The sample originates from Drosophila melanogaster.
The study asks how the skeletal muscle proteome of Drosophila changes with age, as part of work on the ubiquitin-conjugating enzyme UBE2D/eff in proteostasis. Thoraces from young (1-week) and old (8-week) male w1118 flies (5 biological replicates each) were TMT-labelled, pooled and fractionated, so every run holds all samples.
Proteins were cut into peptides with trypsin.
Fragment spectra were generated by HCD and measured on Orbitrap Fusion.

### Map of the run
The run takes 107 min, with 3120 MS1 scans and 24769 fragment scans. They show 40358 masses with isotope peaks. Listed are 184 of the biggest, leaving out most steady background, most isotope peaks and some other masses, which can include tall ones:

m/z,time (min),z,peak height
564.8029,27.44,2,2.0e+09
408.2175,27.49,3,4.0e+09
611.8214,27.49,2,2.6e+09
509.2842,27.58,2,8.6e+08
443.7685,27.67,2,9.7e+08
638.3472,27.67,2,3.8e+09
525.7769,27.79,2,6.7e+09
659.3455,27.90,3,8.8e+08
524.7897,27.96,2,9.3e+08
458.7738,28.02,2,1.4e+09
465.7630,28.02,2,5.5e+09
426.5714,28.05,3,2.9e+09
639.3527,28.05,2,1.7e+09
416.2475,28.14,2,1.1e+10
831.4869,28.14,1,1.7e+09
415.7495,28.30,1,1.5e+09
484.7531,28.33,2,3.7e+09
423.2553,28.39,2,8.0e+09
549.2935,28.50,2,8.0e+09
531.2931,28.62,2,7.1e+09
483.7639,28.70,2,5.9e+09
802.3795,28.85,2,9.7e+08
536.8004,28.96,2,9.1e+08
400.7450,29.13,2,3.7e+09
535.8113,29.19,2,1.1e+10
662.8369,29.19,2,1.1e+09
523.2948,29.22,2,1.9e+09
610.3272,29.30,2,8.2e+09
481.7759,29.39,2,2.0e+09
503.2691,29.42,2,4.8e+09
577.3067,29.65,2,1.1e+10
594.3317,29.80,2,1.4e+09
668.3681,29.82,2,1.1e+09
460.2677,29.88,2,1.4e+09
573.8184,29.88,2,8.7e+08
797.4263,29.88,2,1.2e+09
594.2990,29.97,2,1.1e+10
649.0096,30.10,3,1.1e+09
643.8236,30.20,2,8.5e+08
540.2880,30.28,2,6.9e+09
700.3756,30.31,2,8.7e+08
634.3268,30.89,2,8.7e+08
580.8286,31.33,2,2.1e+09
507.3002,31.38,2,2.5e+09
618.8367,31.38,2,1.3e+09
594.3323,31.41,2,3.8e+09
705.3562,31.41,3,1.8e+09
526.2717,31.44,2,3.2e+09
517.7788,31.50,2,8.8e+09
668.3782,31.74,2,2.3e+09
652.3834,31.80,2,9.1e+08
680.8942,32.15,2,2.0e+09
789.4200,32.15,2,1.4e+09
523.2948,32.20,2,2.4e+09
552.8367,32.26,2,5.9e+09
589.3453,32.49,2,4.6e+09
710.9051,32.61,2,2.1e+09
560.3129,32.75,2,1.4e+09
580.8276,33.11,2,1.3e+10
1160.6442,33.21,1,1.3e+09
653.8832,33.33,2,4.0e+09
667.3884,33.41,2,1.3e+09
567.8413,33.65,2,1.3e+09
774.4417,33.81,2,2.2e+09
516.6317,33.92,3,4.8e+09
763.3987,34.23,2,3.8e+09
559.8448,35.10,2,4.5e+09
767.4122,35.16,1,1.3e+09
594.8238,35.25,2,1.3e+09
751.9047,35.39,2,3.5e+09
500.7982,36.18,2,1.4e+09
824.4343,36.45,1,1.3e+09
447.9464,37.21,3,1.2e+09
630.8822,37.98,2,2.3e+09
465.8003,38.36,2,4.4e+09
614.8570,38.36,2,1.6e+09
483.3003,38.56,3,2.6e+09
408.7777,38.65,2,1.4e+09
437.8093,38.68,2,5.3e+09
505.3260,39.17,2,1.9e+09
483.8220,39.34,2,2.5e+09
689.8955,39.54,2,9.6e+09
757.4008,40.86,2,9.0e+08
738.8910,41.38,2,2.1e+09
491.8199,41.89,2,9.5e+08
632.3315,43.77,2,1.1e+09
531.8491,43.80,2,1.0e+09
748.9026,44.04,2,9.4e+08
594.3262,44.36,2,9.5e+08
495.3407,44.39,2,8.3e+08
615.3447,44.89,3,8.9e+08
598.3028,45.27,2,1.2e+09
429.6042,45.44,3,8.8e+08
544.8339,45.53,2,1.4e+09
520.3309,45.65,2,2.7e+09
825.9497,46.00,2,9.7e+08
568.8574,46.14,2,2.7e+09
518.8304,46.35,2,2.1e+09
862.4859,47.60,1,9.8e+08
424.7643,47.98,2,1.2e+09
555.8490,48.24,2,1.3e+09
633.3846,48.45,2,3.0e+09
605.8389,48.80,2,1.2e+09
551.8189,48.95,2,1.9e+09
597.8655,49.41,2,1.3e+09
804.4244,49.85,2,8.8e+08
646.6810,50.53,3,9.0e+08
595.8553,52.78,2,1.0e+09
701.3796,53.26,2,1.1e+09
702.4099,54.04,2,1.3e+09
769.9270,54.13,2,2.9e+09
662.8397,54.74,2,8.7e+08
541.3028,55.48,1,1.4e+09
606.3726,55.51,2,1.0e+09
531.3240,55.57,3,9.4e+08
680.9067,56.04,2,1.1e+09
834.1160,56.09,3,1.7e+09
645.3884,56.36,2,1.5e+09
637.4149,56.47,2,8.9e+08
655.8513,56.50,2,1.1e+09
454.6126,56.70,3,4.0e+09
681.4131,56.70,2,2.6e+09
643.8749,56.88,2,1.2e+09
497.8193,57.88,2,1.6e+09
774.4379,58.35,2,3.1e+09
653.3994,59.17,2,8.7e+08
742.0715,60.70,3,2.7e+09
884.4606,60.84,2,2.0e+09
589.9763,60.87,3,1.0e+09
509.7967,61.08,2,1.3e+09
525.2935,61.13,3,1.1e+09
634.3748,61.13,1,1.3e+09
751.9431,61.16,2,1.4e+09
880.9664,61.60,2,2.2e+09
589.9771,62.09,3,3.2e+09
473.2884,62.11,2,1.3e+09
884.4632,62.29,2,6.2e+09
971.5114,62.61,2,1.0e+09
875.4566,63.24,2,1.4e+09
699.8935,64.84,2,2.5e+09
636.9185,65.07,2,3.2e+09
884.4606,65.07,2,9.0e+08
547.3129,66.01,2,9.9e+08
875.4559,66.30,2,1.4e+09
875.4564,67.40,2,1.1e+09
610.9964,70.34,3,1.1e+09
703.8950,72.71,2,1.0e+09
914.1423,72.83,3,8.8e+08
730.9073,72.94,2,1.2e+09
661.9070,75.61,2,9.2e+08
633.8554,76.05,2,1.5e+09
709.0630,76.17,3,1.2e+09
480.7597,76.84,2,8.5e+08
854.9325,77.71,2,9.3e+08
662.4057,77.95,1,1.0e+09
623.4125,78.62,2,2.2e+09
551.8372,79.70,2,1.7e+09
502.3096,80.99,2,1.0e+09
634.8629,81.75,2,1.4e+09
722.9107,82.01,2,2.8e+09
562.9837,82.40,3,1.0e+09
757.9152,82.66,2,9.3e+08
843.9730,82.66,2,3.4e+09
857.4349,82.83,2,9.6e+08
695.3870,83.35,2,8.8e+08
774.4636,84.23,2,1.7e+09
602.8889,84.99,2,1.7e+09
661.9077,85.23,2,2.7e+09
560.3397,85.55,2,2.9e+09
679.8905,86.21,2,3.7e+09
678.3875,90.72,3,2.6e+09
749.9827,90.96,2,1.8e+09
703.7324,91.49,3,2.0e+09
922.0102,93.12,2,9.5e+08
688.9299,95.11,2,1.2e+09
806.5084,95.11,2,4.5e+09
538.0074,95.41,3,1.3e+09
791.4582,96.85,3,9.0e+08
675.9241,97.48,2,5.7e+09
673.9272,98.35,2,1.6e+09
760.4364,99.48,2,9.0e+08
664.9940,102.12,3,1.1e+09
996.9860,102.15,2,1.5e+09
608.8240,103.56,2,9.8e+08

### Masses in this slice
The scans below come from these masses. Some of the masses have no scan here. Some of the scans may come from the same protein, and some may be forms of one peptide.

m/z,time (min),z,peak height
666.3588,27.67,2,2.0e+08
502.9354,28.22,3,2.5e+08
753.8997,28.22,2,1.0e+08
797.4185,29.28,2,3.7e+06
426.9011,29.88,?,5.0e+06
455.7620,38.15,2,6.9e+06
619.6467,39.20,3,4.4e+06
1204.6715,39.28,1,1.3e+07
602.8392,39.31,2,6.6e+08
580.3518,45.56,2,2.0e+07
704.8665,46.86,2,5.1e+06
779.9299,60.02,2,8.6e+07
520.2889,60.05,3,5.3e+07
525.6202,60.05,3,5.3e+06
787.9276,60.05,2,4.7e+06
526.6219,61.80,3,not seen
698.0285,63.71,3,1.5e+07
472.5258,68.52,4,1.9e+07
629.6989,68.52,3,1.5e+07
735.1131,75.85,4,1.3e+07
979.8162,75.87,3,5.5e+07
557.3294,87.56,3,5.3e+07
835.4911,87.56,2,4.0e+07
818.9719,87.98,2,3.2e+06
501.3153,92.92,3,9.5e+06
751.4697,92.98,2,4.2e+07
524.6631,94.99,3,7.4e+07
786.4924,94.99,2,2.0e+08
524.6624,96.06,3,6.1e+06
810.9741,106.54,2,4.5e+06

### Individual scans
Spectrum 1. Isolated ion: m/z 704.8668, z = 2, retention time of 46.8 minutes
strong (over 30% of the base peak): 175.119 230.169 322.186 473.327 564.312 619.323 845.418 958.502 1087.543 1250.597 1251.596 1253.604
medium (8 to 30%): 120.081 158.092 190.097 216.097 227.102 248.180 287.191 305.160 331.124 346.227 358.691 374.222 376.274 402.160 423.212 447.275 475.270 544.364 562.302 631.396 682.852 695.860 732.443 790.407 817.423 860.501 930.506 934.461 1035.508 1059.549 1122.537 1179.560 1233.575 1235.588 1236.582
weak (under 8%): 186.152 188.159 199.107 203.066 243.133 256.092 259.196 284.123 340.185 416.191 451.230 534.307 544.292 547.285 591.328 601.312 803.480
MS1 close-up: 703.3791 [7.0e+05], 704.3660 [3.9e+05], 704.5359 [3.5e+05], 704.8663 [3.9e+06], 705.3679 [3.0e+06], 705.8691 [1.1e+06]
Explained peaks: {"175.119": "y1 +R", "322.186": "y2 +F", "451.230": "y3 +E", "564.312": "y4 +L", "790.407": "y6 +PE", "934.461": "y8 +SG", "1035.508": "y9 +T", "1122.537": "y10 +S", "287.191": "b1 +(+229.16)-G", "374.222": "b2 +S", "475.270": "b3 +T", "562.302": "b4 +S", "619.323": "b5 +G", "845.418": "b7 +PE", "958.502": "b8 +L", "1087.543": "b9 +E", "158.092": "y1-NH3", "305.160": "y2-NH3", "547.285": "y4-NH3", "544.292": "b4-H2O", "601.312": "b5-H2O", "259.196": "a1", "346.227": "a2", "447.275": "a3", "534.307": "a4", "591.328": "a5", "817.423": "a7", "930.506": "a8", "1059.549": "a9", "695.860": "p-H2O^2", "199.107": "internal PE-CO", "227.102": "internal PE", "243.133": "internal EL", "284.123": "internal GPE", "340.185": "internal PEL", "120.081": "immonium F", "230.169": "whole tag"}
Best hit: (+229.16)-GSTSGPELEFR
Posterior probability: 99%

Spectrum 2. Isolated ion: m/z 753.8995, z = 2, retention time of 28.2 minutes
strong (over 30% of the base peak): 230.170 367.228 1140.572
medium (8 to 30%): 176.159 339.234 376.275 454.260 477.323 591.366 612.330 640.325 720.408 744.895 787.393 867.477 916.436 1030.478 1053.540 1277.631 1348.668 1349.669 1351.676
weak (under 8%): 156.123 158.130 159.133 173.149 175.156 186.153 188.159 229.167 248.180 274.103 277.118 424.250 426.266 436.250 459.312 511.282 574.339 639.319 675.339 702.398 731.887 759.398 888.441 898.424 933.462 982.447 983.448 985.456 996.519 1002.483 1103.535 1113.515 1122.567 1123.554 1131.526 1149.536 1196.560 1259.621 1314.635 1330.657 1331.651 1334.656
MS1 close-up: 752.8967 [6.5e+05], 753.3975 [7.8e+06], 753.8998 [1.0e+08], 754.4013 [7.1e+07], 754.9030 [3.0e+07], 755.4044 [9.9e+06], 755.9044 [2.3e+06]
Explained peaks: {"376.275": "y1 +K(+229.16)", "477.323": "y2 +T", "591.366": "y3 +N", "720.408": "y4 +E", "867.477": "y5 +F", "996.519": "y6 +E", "1053.540": "y7 +G", "1140.572": "y8 +S", "367.228": "b1 +(+229.16)-H", "454.260": "b2 +S", "511.282": "b3 +G", "640.325": "b4 +E", "787.393": "b5 +F", "916.436": "b6 +E", "1030.478": "b7 +N", "1131.526": "b8 +T", "459.312": "y2-H2O", "574.339": "y3-NH3", "702.398": "y4-H2O", "1122.567": "y8-H2O", "1123.554": "y8-NH3", "436.250": "b2-H2O", "898.424": "b6-H2O", "1113.515": "b8-H2O", "339.234": "a1", "426.266": "a2", "612.330": "a4", "759.398": "a5", "888.441": "a6", "1002.483": "a7", "1103.535": "a8", "744.895": "p-H2O^2", "274.103": "internal SGE", "277.118": "internal EF", "230.170": "whole tag"}
Best hit: (+229.16)-HSGEFENTK(+229.16)
Posterior probability: 99%

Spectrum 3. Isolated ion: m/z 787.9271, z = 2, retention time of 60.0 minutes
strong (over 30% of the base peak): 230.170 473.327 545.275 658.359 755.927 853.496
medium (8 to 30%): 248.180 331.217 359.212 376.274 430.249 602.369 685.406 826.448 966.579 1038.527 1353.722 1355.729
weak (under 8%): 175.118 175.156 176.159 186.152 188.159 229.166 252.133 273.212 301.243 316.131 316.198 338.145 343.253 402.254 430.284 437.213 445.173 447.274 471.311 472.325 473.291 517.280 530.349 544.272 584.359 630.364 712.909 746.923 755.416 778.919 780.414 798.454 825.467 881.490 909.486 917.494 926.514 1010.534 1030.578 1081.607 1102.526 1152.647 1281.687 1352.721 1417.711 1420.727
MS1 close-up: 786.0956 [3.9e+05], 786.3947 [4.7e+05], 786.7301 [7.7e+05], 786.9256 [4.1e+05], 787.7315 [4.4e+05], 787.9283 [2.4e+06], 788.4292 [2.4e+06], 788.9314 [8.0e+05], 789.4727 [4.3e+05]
Explained peaks: {"376.274": "y1 +K(+229.16)", "473.327": "y2 +P", "602.369": "y3 +E", "917.494": "y6 +PAM(+15.99)", "1030.578": "y7 +L", "359.212": "b1 +(+229.16)-E", "430.249": "b2 +A", "545.275": "b3 +D", "658.359": "b4 +L", "755.416": "b5 +P", "826.448": "b6 +A", "1102.526": "b8 +M(+15.99)E", "584.359": "y3-H2O", "685.406": "y4-CH4SO", "853.496": "y6-CH4SO", "966.579": "y7-CH4SO", "1081.607": "y8-CH4SO", "1152.647": "y9-CH4SO", "909.486": "b7-CH4SO", "1038.527": "b8-CH4SO", "331.217": "a1", "402.254": "a2", "517.280": "a3", "630.364": "a4", "798.454": "a6", "755.927": "p-CH4SO^2", "778.919": "p-H2O^2", "316.131": "internal PAM(+15.99)", "445.173": "internal PAM(+15.99)E", "230.170": "whole tag"}
Best hit: (+229.16)-EADLPAM(+15.99)EPK(+229.16)
Posterior probability: 99%

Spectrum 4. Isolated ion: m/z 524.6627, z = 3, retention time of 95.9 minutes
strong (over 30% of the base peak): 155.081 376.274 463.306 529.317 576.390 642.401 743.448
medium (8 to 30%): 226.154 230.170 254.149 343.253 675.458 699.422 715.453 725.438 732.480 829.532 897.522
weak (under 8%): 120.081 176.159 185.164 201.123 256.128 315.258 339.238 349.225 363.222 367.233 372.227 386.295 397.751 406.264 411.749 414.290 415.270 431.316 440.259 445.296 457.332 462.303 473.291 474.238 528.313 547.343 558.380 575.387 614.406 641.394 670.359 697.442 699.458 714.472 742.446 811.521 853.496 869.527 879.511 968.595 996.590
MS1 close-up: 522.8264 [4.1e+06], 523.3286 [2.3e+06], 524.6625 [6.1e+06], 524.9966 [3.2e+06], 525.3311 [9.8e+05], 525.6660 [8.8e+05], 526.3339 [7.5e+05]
Explained peaks: {"376.274": "y1 +K(+229.16)", "463.306": "y2 +S", "576.390": "y3 +L", "675.458": "y4 +V", "732.480": "y5 +G", "829.532": "y6 +P", "415.270": "y6^2", "343.253": "b1 +(+229.16)-L", "414.290": "b2 +A", "529.317": "b3 +D", "642.401": "b4 +L", "743.448": "b5 +T", "897.522": "b7 +PG", "996.590": "b8 +V", "445.296": "y2-H2O", "558.380": "y3-H2O", "714.472": "y5-H2O", "715.453": "y5-NH3", "811.521": "y6-H2O", "406.264": "y6-H2O^2", "725.438": "b5-H2O", "879.511": "b7-H2O", "315.258": "a1", "386.295": "a2", "614.406": "a4", "869.527": "a7", "968.595": "a8", "155.081": "internal PG", "201.123": "internal LS", "254.149": "internal PGV", "256.128": "internal TPG", "367.233": "internal PGVL", "230.170": "whole tag"}
Best hit: (+229.16)-LADLTPGVLSK(+229.16)
Posterior probability: 99%

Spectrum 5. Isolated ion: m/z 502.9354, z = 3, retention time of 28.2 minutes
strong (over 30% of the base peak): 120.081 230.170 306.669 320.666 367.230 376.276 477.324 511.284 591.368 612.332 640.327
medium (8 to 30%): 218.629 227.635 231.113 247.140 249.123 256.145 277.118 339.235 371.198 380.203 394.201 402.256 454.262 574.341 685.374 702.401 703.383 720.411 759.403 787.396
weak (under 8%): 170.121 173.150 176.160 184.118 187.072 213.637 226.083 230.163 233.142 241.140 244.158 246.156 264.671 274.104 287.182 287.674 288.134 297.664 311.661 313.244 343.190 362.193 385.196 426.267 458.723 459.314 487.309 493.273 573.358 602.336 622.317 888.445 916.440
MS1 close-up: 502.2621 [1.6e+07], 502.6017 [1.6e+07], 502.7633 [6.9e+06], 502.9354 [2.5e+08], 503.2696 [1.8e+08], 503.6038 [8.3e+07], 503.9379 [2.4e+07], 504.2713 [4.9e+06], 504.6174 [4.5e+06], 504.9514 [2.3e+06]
Same neutral mass as scan 2, at another charge and at about the same time. Shared peaks include that scan's b3, b4, b5, b6, y1, y2, y3 and y4.
Explained peaks: {"376.276": "y1 +K(+229.16)", "477.324": "y2 +T", "591.368": "y3 +N", "720.411": "y4 +E", "367.230": "b1 +(+229.16)-H", "184.118": "b1^2", "454.262": "b2 +S", "227.635": "b2^2", "511.284": "b3 +G", "256.145": "b3^2", "640.327": "b4 +E", "320.666": "b4^2", "787.396": "b5 +F", "394.201": "b5^2", "916.440": "b6 +E", "458.723": "b6^2", "459.314": "y2-H2O", "230.163": "y2-H2O^2", "573.358": "y3-H2O", "574.341": "y3-NH3", "287.182": "y3-H2O^2", "287.674": "y3-NH3^2", "702.401": "y4-H2O", "703.383": "y4-NH3", "218.629": "b2-H2O^2", "493.273": "b3-H2O", "247.140": "b3-H2O^2", "622.317": "b4-H2O", "311.661": "b4-H2O^2", "385.196": "b5-H2O^2", "339.235": "a1", "426.267": "a2", "612.332": "a4", "759.403": "a5", "888.445": "a6", "187.072": "internal GE", "249.123": "internal EF-CO", "274.104": "internal SGE", "277.118": "internal EF", "120.081": "immonium F", "230.170": "whole tag"}
Best hit: (+229.16)-HSGEFENTK(+229.16)
Posterior probability: 99%

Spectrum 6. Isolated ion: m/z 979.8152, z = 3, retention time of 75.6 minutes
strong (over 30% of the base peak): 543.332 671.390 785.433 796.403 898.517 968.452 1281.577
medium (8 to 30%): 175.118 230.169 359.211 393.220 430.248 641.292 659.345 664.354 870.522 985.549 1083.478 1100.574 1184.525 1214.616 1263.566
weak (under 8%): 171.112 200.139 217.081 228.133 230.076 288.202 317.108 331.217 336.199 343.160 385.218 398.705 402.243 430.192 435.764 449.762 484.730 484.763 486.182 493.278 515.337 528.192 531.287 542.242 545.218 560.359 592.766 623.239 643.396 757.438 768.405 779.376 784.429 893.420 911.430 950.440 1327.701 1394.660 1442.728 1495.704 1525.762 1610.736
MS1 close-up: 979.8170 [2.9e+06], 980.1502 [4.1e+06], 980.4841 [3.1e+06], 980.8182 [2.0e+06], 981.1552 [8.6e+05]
Explained peaks: {"175.118": "y1 +R", "288.202": "y2 +L", "402.243": "y3 +N", "531.287": "y4 +E", "659.345": "y5 +Q", "796.403": "y6 +H", "398.705": "y6^2", "911.430": "y7 +D", "968.452": "y8 +G", "484.730": "y8^2", "1083.478": "y9 +D", "542.242": "y9^2", "1184.525": "y10 +T", "592.766": "y10^2", "1281.577": "y11 +P", "641.292": "y11^2", "1394.660": "y12 +L", "1495.704": "y13 +T", "1610.736": "y14 +D", "359.211": "b1 +(+229.16)-E", "430.248": "b2 +A", "543.332": "b3 +L", "671.390": "b4 +Q", "785.433": "b5 +N", "898.517": "b6 +I", "985.549": "b7 +S", "1100.574": "b8 +D", "1214.616": "b9 +N", "1327.701": "b10 +L", "1442.728": "b11 +D", "385.218": "y3-NH3", "779.376": "y6-NH3", "893.420": "y7-H2O", "950.440": "y8-H2O", "1263.566": "y11-H2O", "768.405": "b5-NH3", "1525.762": "b12-H2O", "331.217": "a1", "515.337": "a3", "643.396": "a4", "757.438": "a5", "870.522": "a6", "200.139": "internal NI-CO", "217.081": "internal DT", "228.133": "internal NI", "230.076": "internal DN", "317.108": "internal SDN", "343.160": "internal DNL", "430.192": "internal NISD", "486.182": "internal PTDGD", "623.239": "internal PTDGDH", "230.169": "whole tag"}
Best hit: (+229.16)-EALQNISDNLDTLPTDGDHQENLR
Posterior probability: 99%

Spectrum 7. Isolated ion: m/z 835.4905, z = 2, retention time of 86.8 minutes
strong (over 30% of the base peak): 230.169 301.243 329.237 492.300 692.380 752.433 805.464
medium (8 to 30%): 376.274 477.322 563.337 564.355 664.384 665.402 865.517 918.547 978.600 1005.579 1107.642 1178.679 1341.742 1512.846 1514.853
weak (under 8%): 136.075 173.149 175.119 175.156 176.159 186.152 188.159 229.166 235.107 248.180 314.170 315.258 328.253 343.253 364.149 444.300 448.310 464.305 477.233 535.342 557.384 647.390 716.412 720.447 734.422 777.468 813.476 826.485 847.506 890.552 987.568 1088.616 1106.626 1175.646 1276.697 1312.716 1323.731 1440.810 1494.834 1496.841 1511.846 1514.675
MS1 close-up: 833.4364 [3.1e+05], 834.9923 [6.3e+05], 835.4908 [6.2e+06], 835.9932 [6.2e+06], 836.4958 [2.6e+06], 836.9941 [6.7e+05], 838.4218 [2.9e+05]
Explained peaks: {"376.274": "y1 +K(+229.16)", "477.322": "y2 +T", "564.355": "y3 +S", "665.402": "y4 +T", "752.433": "y5 +S", "865.517": "y6 +L", "978.600": "y7 +L", "1107.642": "y8 +E", "1178.679": "y9 +A", "1341.742": "y10 +Y", "329.237": "b1 +(+229.16)-V", "492.300": "b2 +Y", "563.337": "b3 +A", "692.380": "b4 +E", "805.464": "b5 +L", "918.547": "b6 +L", "1005.579": "b7 +S", "1106.626": "b8 +T", "647.390": "y4-H2O", "734.422": "y5-H2O", "847.506": "y6-H2O", "1323.731": "y10-H2O", "987.568": "b7-H2O", "1088.616": "b8-H2O", "1175.646": "b9-H2O", "1276.697": "b10-H2O", "301.243": "a1", "464.305": "a2", "535.342": "a3", "664.384": "a4", "777.468": "a5", "890.552": "a6", "826.485": "p-H2O^2", "235.107": "internal YA", "314.170": "internal AEL", "364.149": "internal YAE", "477.233": "internal YAEL", "136.075": "immonium Y", "230.169": "whole tag"}
Best hit: (+229.16)-VYAELLSTSTK(+229.16)
Posterior probability: 99%

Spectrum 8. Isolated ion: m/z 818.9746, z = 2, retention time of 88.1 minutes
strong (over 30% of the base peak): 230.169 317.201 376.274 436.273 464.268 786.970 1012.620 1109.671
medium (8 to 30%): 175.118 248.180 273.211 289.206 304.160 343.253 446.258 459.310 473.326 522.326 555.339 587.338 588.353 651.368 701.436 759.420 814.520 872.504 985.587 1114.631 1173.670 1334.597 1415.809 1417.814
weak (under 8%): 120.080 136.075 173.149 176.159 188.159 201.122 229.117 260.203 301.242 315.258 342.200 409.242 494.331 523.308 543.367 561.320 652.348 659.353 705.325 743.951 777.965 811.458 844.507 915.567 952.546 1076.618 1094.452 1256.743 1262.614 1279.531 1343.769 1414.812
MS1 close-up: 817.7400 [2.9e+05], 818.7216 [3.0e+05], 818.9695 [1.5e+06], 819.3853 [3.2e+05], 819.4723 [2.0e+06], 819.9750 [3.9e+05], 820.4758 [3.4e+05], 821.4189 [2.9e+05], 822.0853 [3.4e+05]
Explained peaks: {"376.274": "y1 +K(+229.16)", "523.308": "y2 +M(+15.99)", "652.348": "y3 +E", "1076.618": "y7", "1173.670": "y8 +P", "587.338": "y8^2", "317.201": "b1 +(+229.16)-S", "464.268": "b2 +F", "561.320": "b3 +P", "759.420": "b5 +PT", "872.504": "b6 +L", "985.587": "b7 +I", "1114.631": "b8 +E", "459.310": "y2-CH4SO", "588.353": "y3-CH4SO", "701.436": "y4-CH4SO", "814.520": "y5-CH4SO", "915.567": "y6-CH4SO", "1012.620": "y7-CH4SO", "1109.671": "y8-CH4SO", "555.339": "y8-CH4SO^2", "1256.743": "y9-CH4SO", "446.258": "b2-H2O", "289.206": "a1", "436.273": "a2", "844.507": "a6", "786.970": "p-CH4SO^2", "409.242": "internal PPTL", "522.326": "internal PPTLI", "651.368": "internal PPTLIE", "120.080": "immonium F", "230.169": "whole tag"}
Best hit: (+229.16)-SFPPTLIEM(+15.99)K(+229.16)
Posterior probability: 99%

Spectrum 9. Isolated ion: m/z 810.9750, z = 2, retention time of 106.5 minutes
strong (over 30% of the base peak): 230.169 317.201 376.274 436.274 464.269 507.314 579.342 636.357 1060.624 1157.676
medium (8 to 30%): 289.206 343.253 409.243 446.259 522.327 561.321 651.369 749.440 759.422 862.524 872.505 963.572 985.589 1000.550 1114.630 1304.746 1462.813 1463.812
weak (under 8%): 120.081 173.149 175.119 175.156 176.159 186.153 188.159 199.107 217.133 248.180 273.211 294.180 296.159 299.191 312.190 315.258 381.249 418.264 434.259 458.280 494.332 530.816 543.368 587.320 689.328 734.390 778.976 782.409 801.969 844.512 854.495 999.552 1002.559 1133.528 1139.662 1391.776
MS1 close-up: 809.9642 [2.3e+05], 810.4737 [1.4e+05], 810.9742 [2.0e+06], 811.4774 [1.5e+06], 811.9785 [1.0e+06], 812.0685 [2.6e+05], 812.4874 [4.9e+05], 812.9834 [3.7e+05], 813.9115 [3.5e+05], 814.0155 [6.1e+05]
Compared with scan 8, this peptide measures about 16.00 Da lighter. Recurring here: scan 8's b1, b2, b3, b5, b6, b7, b8 and y1. Moved by the same mass, divided by the ion's charge: scan 8's y2 to 507.314, y3 to 636.357, y7 to 1060.624, y8 to 1157.676, y8^2 to 579.342.
Explained peaks: {"376.274": "y1 +K(+229.16)", "507.314": "y2 +M", "636.357": "y3 +E", "749.440": "y4 +I", "862.524": "y5 +L", "963.572": "y6 +T", "1060.624": "y7 +P", "530.816": "y7^2", "1157.676": "y8 +P", "579.342": "y8^2", "1304.746": "y9 +F", "317.201": "b1 +(+229.16)-S", "464.269": "b2 +F", "561.321": "b3 +P", "759.422": "b5 +PT", "872.505": "b6 +L", "985.589": "b7 +I", "1114.630": "b8 +E", "844.512": "y5-H2O", "1139.662": "y8-H2O", "446.259": "b2-H2O", "854.495": "b6-H2O", "289.206": "a1", "436.274": "a2", "801.969": "p-H2O^2", "199.107": "internal PT", "294.180": "internal PTL-H2O", "296.159": "internal PPT", "312.190": "internal PTL", "409.243": "internal PPTL", "522.327": "internal PPTLI", "651.369": "internal PPTLIE", "120.081": "immonium F", "230.169": "whole tag"}
Best hit: (+229.16)-SFPPTLIEMK(+229.16)
Posterior probability: 99%

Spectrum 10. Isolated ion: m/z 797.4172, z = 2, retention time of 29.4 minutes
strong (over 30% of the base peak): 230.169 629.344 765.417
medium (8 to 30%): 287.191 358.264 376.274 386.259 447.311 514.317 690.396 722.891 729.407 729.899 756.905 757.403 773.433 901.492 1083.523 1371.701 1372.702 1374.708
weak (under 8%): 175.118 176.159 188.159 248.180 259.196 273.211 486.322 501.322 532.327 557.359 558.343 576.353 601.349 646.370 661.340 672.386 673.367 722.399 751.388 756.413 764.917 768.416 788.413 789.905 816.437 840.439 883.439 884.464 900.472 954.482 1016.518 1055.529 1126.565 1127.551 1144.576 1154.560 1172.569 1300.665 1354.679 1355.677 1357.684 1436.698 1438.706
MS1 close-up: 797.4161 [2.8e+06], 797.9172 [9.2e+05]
Explained peaks: {"376.274": "y1 +K(+229.16)", "447.311": "y2 +A", "576.353": "y3 +E", "690.396": "y4 +N", "287.191": "b1 +(+229.16)-G", "386.259": "b2 +V", "514.317": "b3 +Q", "629.344": "b4 +D", "757.403": "b5 +Q", "558.343": "y3-H2O", "672.386": "y4-H2O", "673.367": "y4-NH3", "773.433": "y5-CH4SO", "901.492": "y6-CH4SO", "1016.518": "y7-CH4SO", "1144.576": "y8-CH4SO", "840.439": "b6-CH4SO", "954.482": "b7-CH4SO", "1083.523": "b8-CH4SO", "1154.560": "b9-CH4SO", "259.196": "a1", "358.264": "a2", "486.322": "a3", "601.349": "a4", "729.407": "a5", "765.417": "p-CH4SO^2", "788.413": "p-H2O^2", "230.169": "whole tag"}
Best hit: (+229.16)-GVQDQM(+15.99)NEAK(+229.16)
Posterior probability: 99%

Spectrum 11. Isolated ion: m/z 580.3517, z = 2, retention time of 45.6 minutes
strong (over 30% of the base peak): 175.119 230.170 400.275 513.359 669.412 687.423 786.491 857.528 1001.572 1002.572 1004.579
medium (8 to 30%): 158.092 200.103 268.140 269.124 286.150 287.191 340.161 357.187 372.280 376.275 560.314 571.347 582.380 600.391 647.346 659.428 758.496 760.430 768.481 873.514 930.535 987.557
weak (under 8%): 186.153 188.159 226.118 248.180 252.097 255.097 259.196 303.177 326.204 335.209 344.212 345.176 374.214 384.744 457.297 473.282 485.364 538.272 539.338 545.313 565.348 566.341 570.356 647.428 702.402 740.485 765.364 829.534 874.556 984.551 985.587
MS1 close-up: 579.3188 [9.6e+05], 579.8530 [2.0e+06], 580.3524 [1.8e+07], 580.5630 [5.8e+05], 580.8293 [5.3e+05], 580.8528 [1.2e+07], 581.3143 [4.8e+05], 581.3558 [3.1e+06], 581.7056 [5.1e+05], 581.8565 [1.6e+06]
Explained peaks: {"175.119": "y1 +R", "303.177": "y2 +Q", "374.214": "y3 +A", "473.282": "y4 +V", "560.314": "y5 +S", "647.346": "y6 +S", "760.430": "y7 +I", "873.514": "y8 +L", "287.191": "b1 +(+229.16)-G", "400.275": "b2 +L", "513.359": "b3 +I", "600.391": "b4 +S", "687.423": "b5 +S", "786.491": "b6 +V", "857.528": "b7 +A", "985.587": "b8 +Q", "158.092": "y1-NH3", "286.150": "y2-NH3", "357.187": "y3-NH3", "582.380": "b4-H2O", "669.412": "b5-H2O", "768.481": "b6-H2O", "259.196": "a1", "372.280": "a2", "485.364": "a3", "659.428": "a5", "758.496": "a6", "829.534": "a7", "571.347": "p-H2O^2", "200.103": "internal AQ", "345.176": "internal SSVA", "230.170": "whole tag"}
Best hit: (+229.16)-GLISSVAQR
Posterior probability: 99%

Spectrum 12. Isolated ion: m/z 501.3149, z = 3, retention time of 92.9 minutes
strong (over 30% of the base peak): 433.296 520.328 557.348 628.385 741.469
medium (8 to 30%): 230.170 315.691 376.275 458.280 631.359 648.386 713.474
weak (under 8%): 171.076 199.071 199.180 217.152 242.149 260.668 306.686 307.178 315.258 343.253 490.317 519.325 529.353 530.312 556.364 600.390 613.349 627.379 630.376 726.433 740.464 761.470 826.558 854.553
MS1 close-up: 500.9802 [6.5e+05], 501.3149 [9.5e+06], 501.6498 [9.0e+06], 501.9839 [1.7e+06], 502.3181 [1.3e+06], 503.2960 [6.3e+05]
Explained peaks: {"376.275": "y1 +K(+229.16)", "433.296": "y2 +G", "217.152": "y2^2", "520.328": "y3 +S", "260.668": "y3^2", "648.386": "y4 +Q", "761.470": "y5 +L", "343.253": "b1 +(+229.16)-L", "458.280": "b2 +D", "557.348": "b3 +V", "628.385": "b4 +A", "741.469": "b5 +L", "854.553": "b6 +L", "630.376": "y4-H2O", "631.359": "y4-NH3", "315.691": "y4-H2O^2", "315.258": "a1", "529.353": "a3", "600.390": "a4", "713.474": "a5", "826.558": "a6", "242.149": "internal LQ", "230.170": "whole tag"}
Best hit: (+229.16)-LDVALLQSGK(+229.16)
Posterior probability: 99%

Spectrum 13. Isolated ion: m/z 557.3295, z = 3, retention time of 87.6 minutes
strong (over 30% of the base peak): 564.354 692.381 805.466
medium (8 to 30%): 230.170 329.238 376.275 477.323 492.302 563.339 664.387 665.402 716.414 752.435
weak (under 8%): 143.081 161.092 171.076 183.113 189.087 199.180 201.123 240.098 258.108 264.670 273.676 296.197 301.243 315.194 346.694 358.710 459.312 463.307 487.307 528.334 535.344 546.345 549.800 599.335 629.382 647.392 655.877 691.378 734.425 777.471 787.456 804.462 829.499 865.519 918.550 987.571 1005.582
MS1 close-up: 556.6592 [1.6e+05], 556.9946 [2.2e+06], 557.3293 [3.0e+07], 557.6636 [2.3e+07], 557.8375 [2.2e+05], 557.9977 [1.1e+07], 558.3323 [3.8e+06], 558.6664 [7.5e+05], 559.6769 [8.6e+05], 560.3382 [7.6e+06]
Same neutral mass as scan 7, at another charge. Shared peaks include scan 7's b6, b7, y1, y2, y3, y4, y5 and y6.
Explained peaks: {"376.275": "y1 +K(+229.16)", "477.323": "y2 +T", "564.354": "y3 +S", "665.402": "y4 +T", "752.435": "y5 +S", "865.519": "y6 +L", "329.238": "b1 +(+229.16)-V", "492.302": "b2 +Y", "563.339": "b3 +A", "692.381": "b4 +E", "805.466": "b5 +L", "918.550": "b6 +L", "1005.582": "b7 +S", "459.312": "y2-H2O", "546.345": "y3-H2O", "273.676": "y3-H2O^2", "647.392": "y4-H2O", "734.425": "y5-H2O", "787.456": "b5-H2O", "987.571": "b7-H2O", "301.243": "a1", "535.344": "a3", "664.387": "a4", "777.471": "a5", "161.092": "internal ST-CO", "171.076": "internal ST-H2O", "183.113": "internal LS-H2O", "189.087": "internal ST", "201.123": "internal LS", "230.170": "whole tag"}
Best hit: (+229.16)-VYAELLSTSTK(+229.16)
Posterior probability: 99%

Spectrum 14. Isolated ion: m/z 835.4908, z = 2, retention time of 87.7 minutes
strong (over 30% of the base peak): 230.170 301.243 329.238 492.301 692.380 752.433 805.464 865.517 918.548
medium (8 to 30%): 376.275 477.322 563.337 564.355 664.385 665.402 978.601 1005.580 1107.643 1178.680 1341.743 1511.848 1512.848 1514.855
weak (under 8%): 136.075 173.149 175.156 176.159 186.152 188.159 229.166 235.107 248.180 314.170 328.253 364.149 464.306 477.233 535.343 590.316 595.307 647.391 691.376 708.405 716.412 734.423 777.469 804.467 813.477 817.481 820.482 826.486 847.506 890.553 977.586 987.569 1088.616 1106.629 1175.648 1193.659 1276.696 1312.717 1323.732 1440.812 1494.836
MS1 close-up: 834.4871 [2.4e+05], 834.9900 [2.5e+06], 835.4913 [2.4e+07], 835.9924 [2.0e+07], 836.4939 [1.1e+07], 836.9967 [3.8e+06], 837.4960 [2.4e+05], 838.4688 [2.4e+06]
Same neutral mass as scan 13, at another charge and at about the same time. Recurring here: scan 13's b6, b7, y1, y2, y3, y4, y5 and y6.
Explained peaks: {"376.275": "y1 +K(+229.16)", "477.322": "y2 +T", "564.355": "y3 +S", "665.402": "y4 +T", "752.433": "y5 +S", "865.517": "y6 +L", "978.601": "y7 +L", "1107.643": "y8 +E", "1178.680": "y9 +A", "1341.743": "y10 +Y", "329.238": "b1 +(+229.16)-V", "492.301": "b2 +Y", "563.337": "b3 +A", "692.380": "b4 +E", "805.464": "b5 +L", "918.548": "b6 +L", "1005.580": "b7 +S", "1106.629": "b8 +T", "1193.659": "b9 +S", "647.391": "y4-H2O", "734.423": "y5-H2O", "847.506": "y6-H2O", "1323.732": "y10-H2O", "987.569": "b7-H2O", "1088.616": "b8-H2O", "1175.648": "b9-H2O", "1276.696": "b10-H2O", "301.243": "a1", "464.306": "a2", "535.343": "a3", "664.385": "a4", "777.469": "a5", "890.553": "a6", "977.586": "a7", "826.486": "p-H2O^2", "235.107": "internal YA", "314.170": "internal AEL", "364.149": "internal YAE", "477.233": "internal YAEL", "136.075": "immonium Y", "230.170": "whole tag"}
Best hit: (+229.16)-VYAELLSTSTK(+229.16)
Posterior probability: 99%

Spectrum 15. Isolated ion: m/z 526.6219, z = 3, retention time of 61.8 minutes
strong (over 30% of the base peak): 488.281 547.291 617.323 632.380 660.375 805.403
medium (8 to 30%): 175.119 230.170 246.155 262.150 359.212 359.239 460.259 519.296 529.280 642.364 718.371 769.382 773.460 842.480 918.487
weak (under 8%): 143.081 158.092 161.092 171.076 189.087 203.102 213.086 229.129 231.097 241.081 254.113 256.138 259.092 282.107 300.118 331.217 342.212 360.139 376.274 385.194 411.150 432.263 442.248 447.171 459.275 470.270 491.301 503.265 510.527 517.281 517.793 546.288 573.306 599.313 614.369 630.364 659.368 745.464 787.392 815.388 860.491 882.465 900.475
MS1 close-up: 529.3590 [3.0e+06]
Explained peaks: {"175.119": "y1 +R", "246.155": "y2 +A", "359.239": "y3 +L", "488.281": "y4 +E", "617.323": "y5 +E", "718.371": "y6 +T", "805.403": "y7 +S", "918.487": "y8 +L", "359.212": "b1 +(+229.16)-E", "460.259": "b2 +T", "547.291": "b3 +S", "660.375": "b4 +L", "773.460": "b5 +L", "860.491": "b6 +S", "158.092": "y1-NH3", "229.129": "y2-NH3", "342.212": "y3-NH3", "470.270": "y4-H2O", "599.313": "y5-H2O", "787.392": "y7-H2O", "900.475": "y8-H2O", "442.248": "b2-H2O", "529.280": "b3-H2O", "642.364": "b4-H2O", "842.480": "b6-H2O", "331.217": "a1", "432.263": "a2", "519.296": "a3", "632.380": "a4", "745.464": "a5", "161.092": "internal TS-CO", "171.076": "internal TS-H2O", "189.087": "internal TS", "203.102": "internal TE-CO", "213.086": "internal TE-H2O", "231.097": "internal TE", "241.081": "internal EE-H2O", "259.092": "internal EE", "360.139": "internal TEE", "447.171": "internal STEE", "230.170": "whole tag"}
Best hit: (+229.16)-ETSLLSTEELAR
Posterior probability: 99%

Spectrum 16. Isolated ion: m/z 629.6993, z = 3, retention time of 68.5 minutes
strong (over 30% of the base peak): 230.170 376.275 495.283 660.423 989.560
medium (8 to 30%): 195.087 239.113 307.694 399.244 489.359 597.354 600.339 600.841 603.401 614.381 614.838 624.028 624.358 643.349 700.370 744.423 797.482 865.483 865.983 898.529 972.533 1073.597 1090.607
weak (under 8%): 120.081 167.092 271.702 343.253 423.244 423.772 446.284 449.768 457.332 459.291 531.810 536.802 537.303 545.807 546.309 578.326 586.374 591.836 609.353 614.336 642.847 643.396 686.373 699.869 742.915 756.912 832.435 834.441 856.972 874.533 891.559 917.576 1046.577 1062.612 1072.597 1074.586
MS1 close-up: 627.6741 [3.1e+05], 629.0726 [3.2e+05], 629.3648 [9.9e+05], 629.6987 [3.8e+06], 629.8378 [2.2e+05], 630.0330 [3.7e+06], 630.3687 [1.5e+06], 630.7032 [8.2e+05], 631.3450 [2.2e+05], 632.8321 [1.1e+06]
Explained peaks: {"376.275": "y1 +K(+229.16)", "489.359": "y2 +L", "603.401": "y3 +N", "660.423": "y4 +G", "797.482": "y5 +H", "399.244": "y5^2", "898.529": "y6 +T", "449.768": "y6^2", "343.253": "b1 +(+229.16)-L", "614.381": "b3 +RD", "307.694": "b3^2", "874.533": "b5 +FL", "989.560": "b6 +D", "495.283": "b6^2", "1090.607": "b7 +T", "545.807": "b7^2", "614.336": "b8^2 +H", "642.847": "b9^2 +G", "699.869": "b10^2 +N", "586.374": "y3-NH3", "643.396": "y4-NH3", "597.354": "b3-NH3", "744.423": "b4-NH3", "972.533": "b6-NH3", "1072.597": "b7-H2O", "536.802": "b7-H2O^2", "1062.612": "a7", "624.028": "p-NH3^3", "167.092": "internal HG-CO", "195.087": "internal HG", "239.113": "internal TH", "120.081": "immonium F", "230.170": "whole tag", "537.303": "b7-H2O^2 13C", "546.309": "b7^2 13C", "624.358": "p-NH3^3 13C", "643.349": "b9^2 13C"}
Best hit: (+229.16)-LRDFLDTHGNLK(+229.16)
Posterior probability: 99%

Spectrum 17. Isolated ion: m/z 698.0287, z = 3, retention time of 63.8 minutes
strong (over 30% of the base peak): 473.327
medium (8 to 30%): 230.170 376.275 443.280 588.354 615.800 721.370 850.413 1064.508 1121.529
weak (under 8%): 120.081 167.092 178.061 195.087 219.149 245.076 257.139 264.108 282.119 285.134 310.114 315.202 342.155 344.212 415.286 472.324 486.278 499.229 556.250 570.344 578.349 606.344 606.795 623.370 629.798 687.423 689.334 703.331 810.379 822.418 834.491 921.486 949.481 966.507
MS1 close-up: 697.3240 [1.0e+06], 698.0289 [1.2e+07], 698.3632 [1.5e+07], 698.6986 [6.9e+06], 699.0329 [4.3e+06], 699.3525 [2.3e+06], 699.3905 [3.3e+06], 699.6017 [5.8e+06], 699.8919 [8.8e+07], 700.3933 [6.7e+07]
Explained peaks: {"376.275": "y1 +K(+229.16)", "473.327": "y2 +P", "588.354": "y3 +D", "687.423": "y4 +V", "834.491": "y5 +F", "486.278": "y6^2 +H", "344.212": "b1 +(+229.16)-N", "443.280": "b2 +V", "606.344": "b3 +Y", "721.370": "b4 +D", "850.413": "b5 +E", "949.481": "b6 +V", "1064.508": "b7 +D", "1121.529": "b8 +G", "629.798": "b9^2 +H", "703.331": "b10^2 +F", "810.379": "b12^2 +VD", "570.344": "y3-H2O", "415.286": "a2", "578.349": "a3", "822.418": "a5", "921.486": "a6", "167.092": "internal GH-CO", "195.087": "internal GH", "245.076": "internal DE", "257.139": "internal HF-CO", "285.134": "internal HF", "310.114": "internal DGH", "342.155": "internal GHF", "499.229": "internal HFVD", "120.081": "immonium F", "230.170": "whole tag"}
Best hit: (+229.16)-NVYDEVDGHFVDPK(+229.16)
Posterior probability: 99%

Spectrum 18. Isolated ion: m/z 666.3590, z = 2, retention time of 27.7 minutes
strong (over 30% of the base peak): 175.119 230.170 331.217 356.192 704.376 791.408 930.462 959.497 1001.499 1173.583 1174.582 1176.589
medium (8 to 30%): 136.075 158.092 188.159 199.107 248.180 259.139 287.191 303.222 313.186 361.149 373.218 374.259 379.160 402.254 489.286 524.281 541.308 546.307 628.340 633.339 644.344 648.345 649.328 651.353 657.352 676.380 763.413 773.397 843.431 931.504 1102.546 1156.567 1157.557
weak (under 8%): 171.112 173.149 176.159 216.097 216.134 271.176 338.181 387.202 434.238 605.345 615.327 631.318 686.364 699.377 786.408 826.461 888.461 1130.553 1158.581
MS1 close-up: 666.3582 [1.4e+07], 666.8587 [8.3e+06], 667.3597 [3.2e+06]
Explained peaks: {"175.119": "y1 +R", "373.218": "y3 +PT", "541.308": "y5 +PA", "628.340": "y6 +S", "699.377": "y7 +A", "786.408": "y8 +S", "843.431": "y9 +G", "930.462": "y10 +S", "1001.499": "y11 +A", "331.217": "b1 +(+229.16)-T", "402.254": "b2 +A", "489.286": "b3 +S", "546.307": "b4 +G", "633.339": "b5 +S", "704.376": "b6 +A", "791.408": "b7 +S", "888.461": "b8 +P", "959.497": "b9 +A", "158.092": "y1-NH3", "259.139": "y2-NH3", "356.192": "y3-NH3", "524.281": "y5-NH3", "615.327": "b5-H2O", "686.364": "b6-H2O", "773.397": "b7-H2O", "303.222": "a1", "374.259": "a2", "605.345": "a5", "676.380": "a6", "763.413": "a7", "931.504": "a9", "657.352": "p-H2O^2", "171.112": "internal PT-CO", "199.107": "internal PT", "216.097": "internal ASG", "230.170": "whole tag"}
Best hit: (+229.16)-TASGSASPAPTR
Posterior probability: 99%

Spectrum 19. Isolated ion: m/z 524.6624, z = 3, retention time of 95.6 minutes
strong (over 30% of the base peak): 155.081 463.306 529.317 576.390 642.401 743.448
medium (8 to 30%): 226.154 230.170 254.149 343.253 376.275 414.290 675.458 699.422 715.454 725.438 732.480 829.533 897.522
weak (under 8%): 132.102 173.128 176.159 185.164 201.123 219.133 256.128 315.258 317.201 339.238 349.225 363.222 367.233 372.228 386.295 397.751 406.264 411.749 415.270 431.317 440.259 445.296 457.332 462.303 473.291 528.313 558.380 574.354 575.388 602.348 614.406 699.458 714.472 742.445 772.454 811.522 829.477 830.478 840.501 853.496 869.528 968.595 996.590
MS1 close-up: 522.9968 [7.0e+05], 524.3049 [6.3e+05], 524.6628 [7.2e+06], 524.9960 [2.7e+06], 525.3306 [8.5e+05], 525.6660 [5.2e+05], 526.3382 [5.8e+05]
Same precursor as scan 4 and at about the same time. Recurring here: that scan's b8, y1, y2, y3, y4, y5, y6 and y6^2.
Explained peaks: {"376.275": "y1 +K(+229.16)", "463.306": "y2 +S", "576.390": "y3 +L", "675.458": "y4 +V", "732.480": "y5 +G", "829.533": "y6 +P", "415.270": "y6^2", "343.253": "b1 +(+229.16)-L", "414.290": "b2 +A", "529.317": "b3 +D", "642.401": "b4 +L", "743.448": "b5 +T", "840.501": "b6 +P", "897.522": "b7 +G", "996.590": "b8 +V", "445.296": "y2-H2O", "558.380": "y3-H2O", "714.472": "y5-H2O", "715.454": "y5-NH3", "811.522": "y6-H2O", "406.264": "y6-H2O^2", "725.438": "b5-H2O", "315.258": "a1", "386.295": "a2", "614.406": "a4", "869.528": "a7", "968.595": "a8", "155.081": "internal PG", "173.128": "internal LS-CO", "201.123": "internal LS", "254.149": "internal PGV", "256.128": "internal TPG", "367.233": "internal PGVL", "230.170": "whole tag"}
Best hit: (+229.16)-LADLTPGVLSK(+229.16)
Posterior probability: 99%

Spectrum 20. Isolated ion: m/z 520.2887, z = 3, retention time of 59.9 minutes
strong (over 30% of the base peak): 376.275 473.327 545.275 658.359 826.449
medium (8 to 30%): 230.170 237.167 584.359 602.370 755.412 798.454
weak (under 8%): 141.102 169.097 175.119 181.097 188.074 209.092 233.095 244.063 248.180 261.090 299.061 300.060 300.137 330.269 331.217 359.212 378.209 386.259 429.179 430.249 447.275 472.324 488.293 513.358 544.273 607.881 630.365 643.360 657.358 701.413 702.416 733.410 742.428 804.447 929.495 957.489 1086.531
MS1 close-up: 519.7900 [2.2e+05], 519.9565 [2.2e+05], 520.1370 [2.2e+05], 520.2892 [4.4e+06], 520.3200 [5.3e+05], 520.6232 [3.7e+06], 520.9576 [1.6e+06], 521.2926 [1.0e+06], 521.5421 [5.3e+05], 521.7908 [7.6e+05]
Compared with scan 3, the neutral mass is about 16.00 Da lighter. Recurring here: scan 3's b2, b3, b4, b5, b6, y1, y2 and y3. Shifted by that mass: scan 3's b8 to 1086.531.
Explained peaks: {"376.275": "y1 +K(+229.16)", "473.327": "y2 +P", "237.167": "y2^2", "602.370": "y3 +E", "733.410": "y4 +M", "804.447": "y5 +A", "359.212": "b1 +(+229.16)-E", "430.249": "b2 +A", "545.275": "b3 +D", "658.359": "b4 +L", "755.412": "b5 +P", "826.449": "b6 +A", "957.489": "b7 +M", "1086.531": "b8 +E", "584.359": "y3-H2O", "331.217": "a1", "630.365": "a4", "798.454": "a6", "929.495": "a7", "141.102": "internal PA-CO", "169.097": "internal PA", "233.095": "internal ME-CO", "261.090": "internal ME", "300.137": "internal PAM", "429.179": "internal PAME", "230.170": "whole tag"}
Best hit: (+229.16)-EADLPAMEPK(+229.16)
Posterior probability: 99%

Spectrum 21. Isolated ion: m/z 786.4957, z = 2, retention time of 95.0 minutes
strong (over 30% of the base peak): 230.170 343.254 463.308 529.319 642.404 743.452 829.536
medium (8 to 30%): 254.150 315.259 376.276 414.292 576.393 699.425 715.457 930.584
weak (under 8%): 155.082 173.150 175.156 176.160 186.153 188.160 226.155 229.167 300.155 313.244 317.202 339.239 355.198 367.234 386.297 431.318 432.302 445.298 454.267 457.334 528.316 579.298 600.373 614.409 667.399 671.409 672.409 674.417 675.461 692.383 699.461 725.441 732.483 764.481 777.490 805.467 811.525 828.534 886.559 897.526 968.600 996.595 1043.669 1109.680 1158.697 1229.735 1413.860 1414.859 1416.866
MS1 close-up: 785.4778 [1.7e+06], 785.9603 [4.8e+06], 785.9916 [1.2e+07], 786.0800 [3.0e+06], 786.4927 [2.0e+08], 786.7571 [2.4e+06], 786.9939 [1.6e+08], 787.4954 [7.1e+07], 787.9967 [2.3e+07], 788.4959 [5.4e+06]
Same neutral mass as scan 4, in a different charge state. Recurring here: that scan's b7, b8, y1, y2, y3, y4, y5 and y6.
Explained peaks: {"376.276": "y1 +K(+229.16)", "463.308": "y2 +S", "576.393": "y3 +L", "675.461": "y4 +V", "732.483": "y5 +G", "829.536": "y6 +P", "930.584": "y7 +T", "1043.669": "y8 +L", "1158.697": "y9 +D", "1229.735": "y10 +A", "343.254": "b1 +(+229.16)-L", "414.292": "b2 +A", "529.319": "b3 +D", "642.404": "b4 +L", "743.452": "b5 +T", "897.526": "b7 +PG", "996.595": "b8 +V", "1109.680": "b9 +L", "445.298": "y2-H2O", "715.457": "y5-NH3", "811.525": "y6-H2O", "725.441": "b5-H2O", "315.259": "a1", "386.297": "a2", "614.409": "a4", "968.600": "a8", "777.490": "p-H2O^2", "155.082": "internal PG", "254.150": "internal PGV", "300.155": "internal ADL", "355.198": "internal TPGV", "367.234": "internal PGVL", "454.267": "internal PGVLS", "230.170": "whole tag"}
Best hit: (+229.16)-LADLTPGVLSK(+229.16)
Posterior probability: 90%

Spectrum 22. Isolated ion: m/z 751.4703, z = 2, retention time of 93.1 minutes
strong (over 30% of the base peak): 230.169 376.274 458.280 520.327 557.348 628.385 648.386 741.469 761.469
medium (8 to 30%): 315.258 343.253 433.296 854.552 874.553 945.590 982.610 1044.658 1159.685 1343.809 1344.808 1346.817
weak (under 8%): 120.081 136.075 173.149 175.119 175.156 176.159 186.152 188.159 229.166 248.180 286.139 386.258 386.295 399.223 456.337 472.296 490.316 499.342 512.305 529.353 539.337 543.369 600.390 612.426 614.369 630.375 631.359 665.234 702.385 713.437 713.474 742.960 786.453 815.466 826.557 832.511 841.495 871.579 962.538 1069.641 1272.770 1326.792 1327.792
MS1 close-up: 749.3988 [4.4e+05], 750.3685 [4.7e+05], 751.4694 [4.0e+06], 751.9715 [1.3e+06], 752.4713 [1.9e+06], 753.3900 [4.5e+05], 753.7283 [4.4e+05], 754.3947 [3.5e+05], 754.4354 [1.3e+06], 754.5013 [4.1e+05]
The same neutral mass as scan 12, in a different charge state and at about the same time. The peaks in common include that scan's b4, b5, b6, y1, y2, y3, y4 and y5.
Explained peaks: {"376.274": "y1 +K(+229.16)", "433.296": "y2 +G", "520.327": "y3 +S", "648.386": "y4 +Q", "761.469": "y5 +L", "874.553": "y6 +L", "945.590": "y7 +A", "1044.658": "y8 +V", "1159.685": "y9 +D", "343.253": "b1 +(+229.16)-L", "458.280": "b2 +D", "557.348": "b3 +V", "628.385": "b4 +A", "741.469": "b5 +L", "854.552": "b6 +L", "982.610": "b7 +Q", "1069.641": "b8 +S", "630.375": "y4-H2O", "631.359": "y4-NH3", "539.337": "b3-H2O", "315.258": "a1", "529.353": "a3", "600.390": "a4", "713.474": "a5", "826.557": "a6", "742.960": "p-NH3^2", "286.139": "internal DVA", "399.223": "internal DVAL", "230.169": "whole tag"}
Best hit: (+229.16)-LDVALLQSGK(+229.16)
Posterior probability: 99%

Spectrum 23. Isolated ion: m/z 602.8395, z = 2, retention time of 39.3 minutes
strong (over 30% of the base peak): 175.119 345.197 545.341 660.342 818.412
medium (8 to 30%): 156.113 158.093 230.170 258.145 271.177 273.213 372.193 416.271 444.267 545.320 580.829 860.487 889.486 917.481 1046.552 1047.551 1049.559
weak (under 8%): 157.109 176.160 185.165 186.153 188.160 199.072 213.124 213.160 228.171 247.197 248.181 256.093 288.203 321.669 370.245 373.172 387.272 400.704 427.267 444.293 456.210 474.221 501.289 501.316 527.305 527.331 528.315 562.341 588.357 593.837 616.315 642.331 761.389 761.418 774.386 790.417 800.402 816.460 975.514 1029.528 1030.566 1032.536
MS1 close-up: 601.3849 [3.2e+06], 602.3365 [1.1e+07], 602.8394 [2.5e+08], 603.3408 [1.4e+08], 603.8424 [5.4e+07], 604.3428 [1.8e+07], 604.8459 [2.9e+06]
Explained peaks: {"175.119": "y1 +R", "288.203": "y2 +L", "387.272": "y3 +V", "444.293": "y4 +G", "545.341": "y5 +T", "761.418": "y7 +TD", "860.487": "y8 +V", "345.197": "b1 +(+229.16)-D", "444.267": "b2 +V", "545.320": "b3 +T", "660.342": "b4 +D", "761.389": "b5 +T", "818.412": "b6 +G", "917.481": "b7 +V", "1030.566": "b8 +L", "157.109": "y1-H2O", "158.093": "y1-NH3", "271.177": "y2-NH3", "370.245": "y3-NH3", "427.267": "y4-NH3", "527.331": "y5-H2O", "528.315": "y5-NH3", "527.305": "b3-H2O", "642.331": "b4-H2O", "800.402": "b6-H2O", "416.271": "a2", "790.417": "a6", "889.486": "a7", "593.837": "p-H2O^2", "185.165": "internal VL-CO", "213.160": "internal VL", "258.145": "internal TGV", "373.172": "internal DTGV", "230.170": "whole tag"}
Best hit: (+229.16)-DVTDTGVLR
Posterior probability: 99%

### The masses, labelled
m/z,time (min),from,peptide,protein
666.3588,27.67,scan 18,(+229.16)-TASGSASPAPTR,a variant or close relative of shot
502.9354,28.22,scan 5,(+229.16)-HSGEFENTK(+229.16),shot
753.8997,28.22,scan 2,(+229.16)-HSGEFENTK(+229.16),shot
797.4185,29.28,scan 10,(+229.16)-GVQDQM(+15.99)NEAK(+229.16),shot
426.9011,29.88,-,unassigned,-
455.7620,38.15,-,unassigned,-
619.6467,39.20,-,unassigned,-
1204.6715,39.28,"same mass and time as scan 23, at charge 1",(+229.16)-DVTDTGVLR,shot
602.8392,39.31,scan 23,(+229.16)-DVTDTGVLR,shot
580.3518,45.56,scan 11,(+229.16)-GLISSVAQR,shot
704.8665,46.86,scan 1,(+229.16)-GSTSGPELEFR,a variant or close relative of shot
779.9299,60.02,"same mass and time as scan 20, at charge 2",(+229.16)-EADLPAMEPK(+229.16),shot
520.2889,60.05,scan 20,(+229.16)-EADLPAMEPK(+229.16),shot
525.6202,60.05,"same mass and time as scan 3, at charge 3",(+229.16)-EADLPAM(+15.99)EPK(+229.16),shot
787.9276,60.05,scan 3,(+229.16)-EADLPAM(+15.99)EPK(+229.16),shot
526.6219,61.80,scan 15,(+229.16)-ETSLLSTEELAR,shot
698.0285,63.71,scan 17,(+229.16)-NVYDEVDGHFVDPK(+229.16),shot
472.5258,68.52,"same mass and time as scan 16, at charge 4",(+229.16)-LRDFLDTHGNLK(+229.16),shot
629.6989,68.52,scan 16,(+229.16)-LRDFLDTHGNLK(+229.16),shot
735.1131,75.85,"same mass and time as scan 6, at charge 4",(+229.16)-EALQNISDNLDTLPTDGDHQENLR,shot
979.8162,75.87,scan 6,(+229.16)-EALQNISDNLDTLPTDGDHQENLR,shot
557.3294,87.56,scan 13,(+229.16)-VYAELLSTSTK(+229.16),shot
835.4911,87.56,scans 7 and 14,(+229.16)-VYAELLSTSTK(+229.16),shot
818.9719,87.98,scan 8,(+229.16)-SFPPTLIEM(+15.99)K(+229.16),shot
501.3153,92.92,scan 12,(+229.16)-LDVALLQSGK(+229.16),shot
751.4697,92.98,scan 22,(+229.16)-LDVALLQSGK(+229.16),shot
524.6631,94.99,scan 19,(+229.16)-LADLTPGVLSK(+229.16),shot
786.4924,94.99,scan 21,(+229.16)-LADLTPGVLSK(+229.16),shot
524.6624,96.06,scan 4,(+229.16)-LADLTPGVLSK(+229.16),shot
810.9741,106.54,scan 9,(+229.16)-SFPPTLIEMK(+229.16),shot

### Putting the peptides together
- Scans 1, 2, 3, 4, 5, 6, 7, 8, 9, 10, 11, 12, 13, 14, 15, 16, 17, 18, 19, 20, 21, 22 and 23: 15 peptides of Short stop, isoform H (shot, A1Z9J3) or of its close relatives.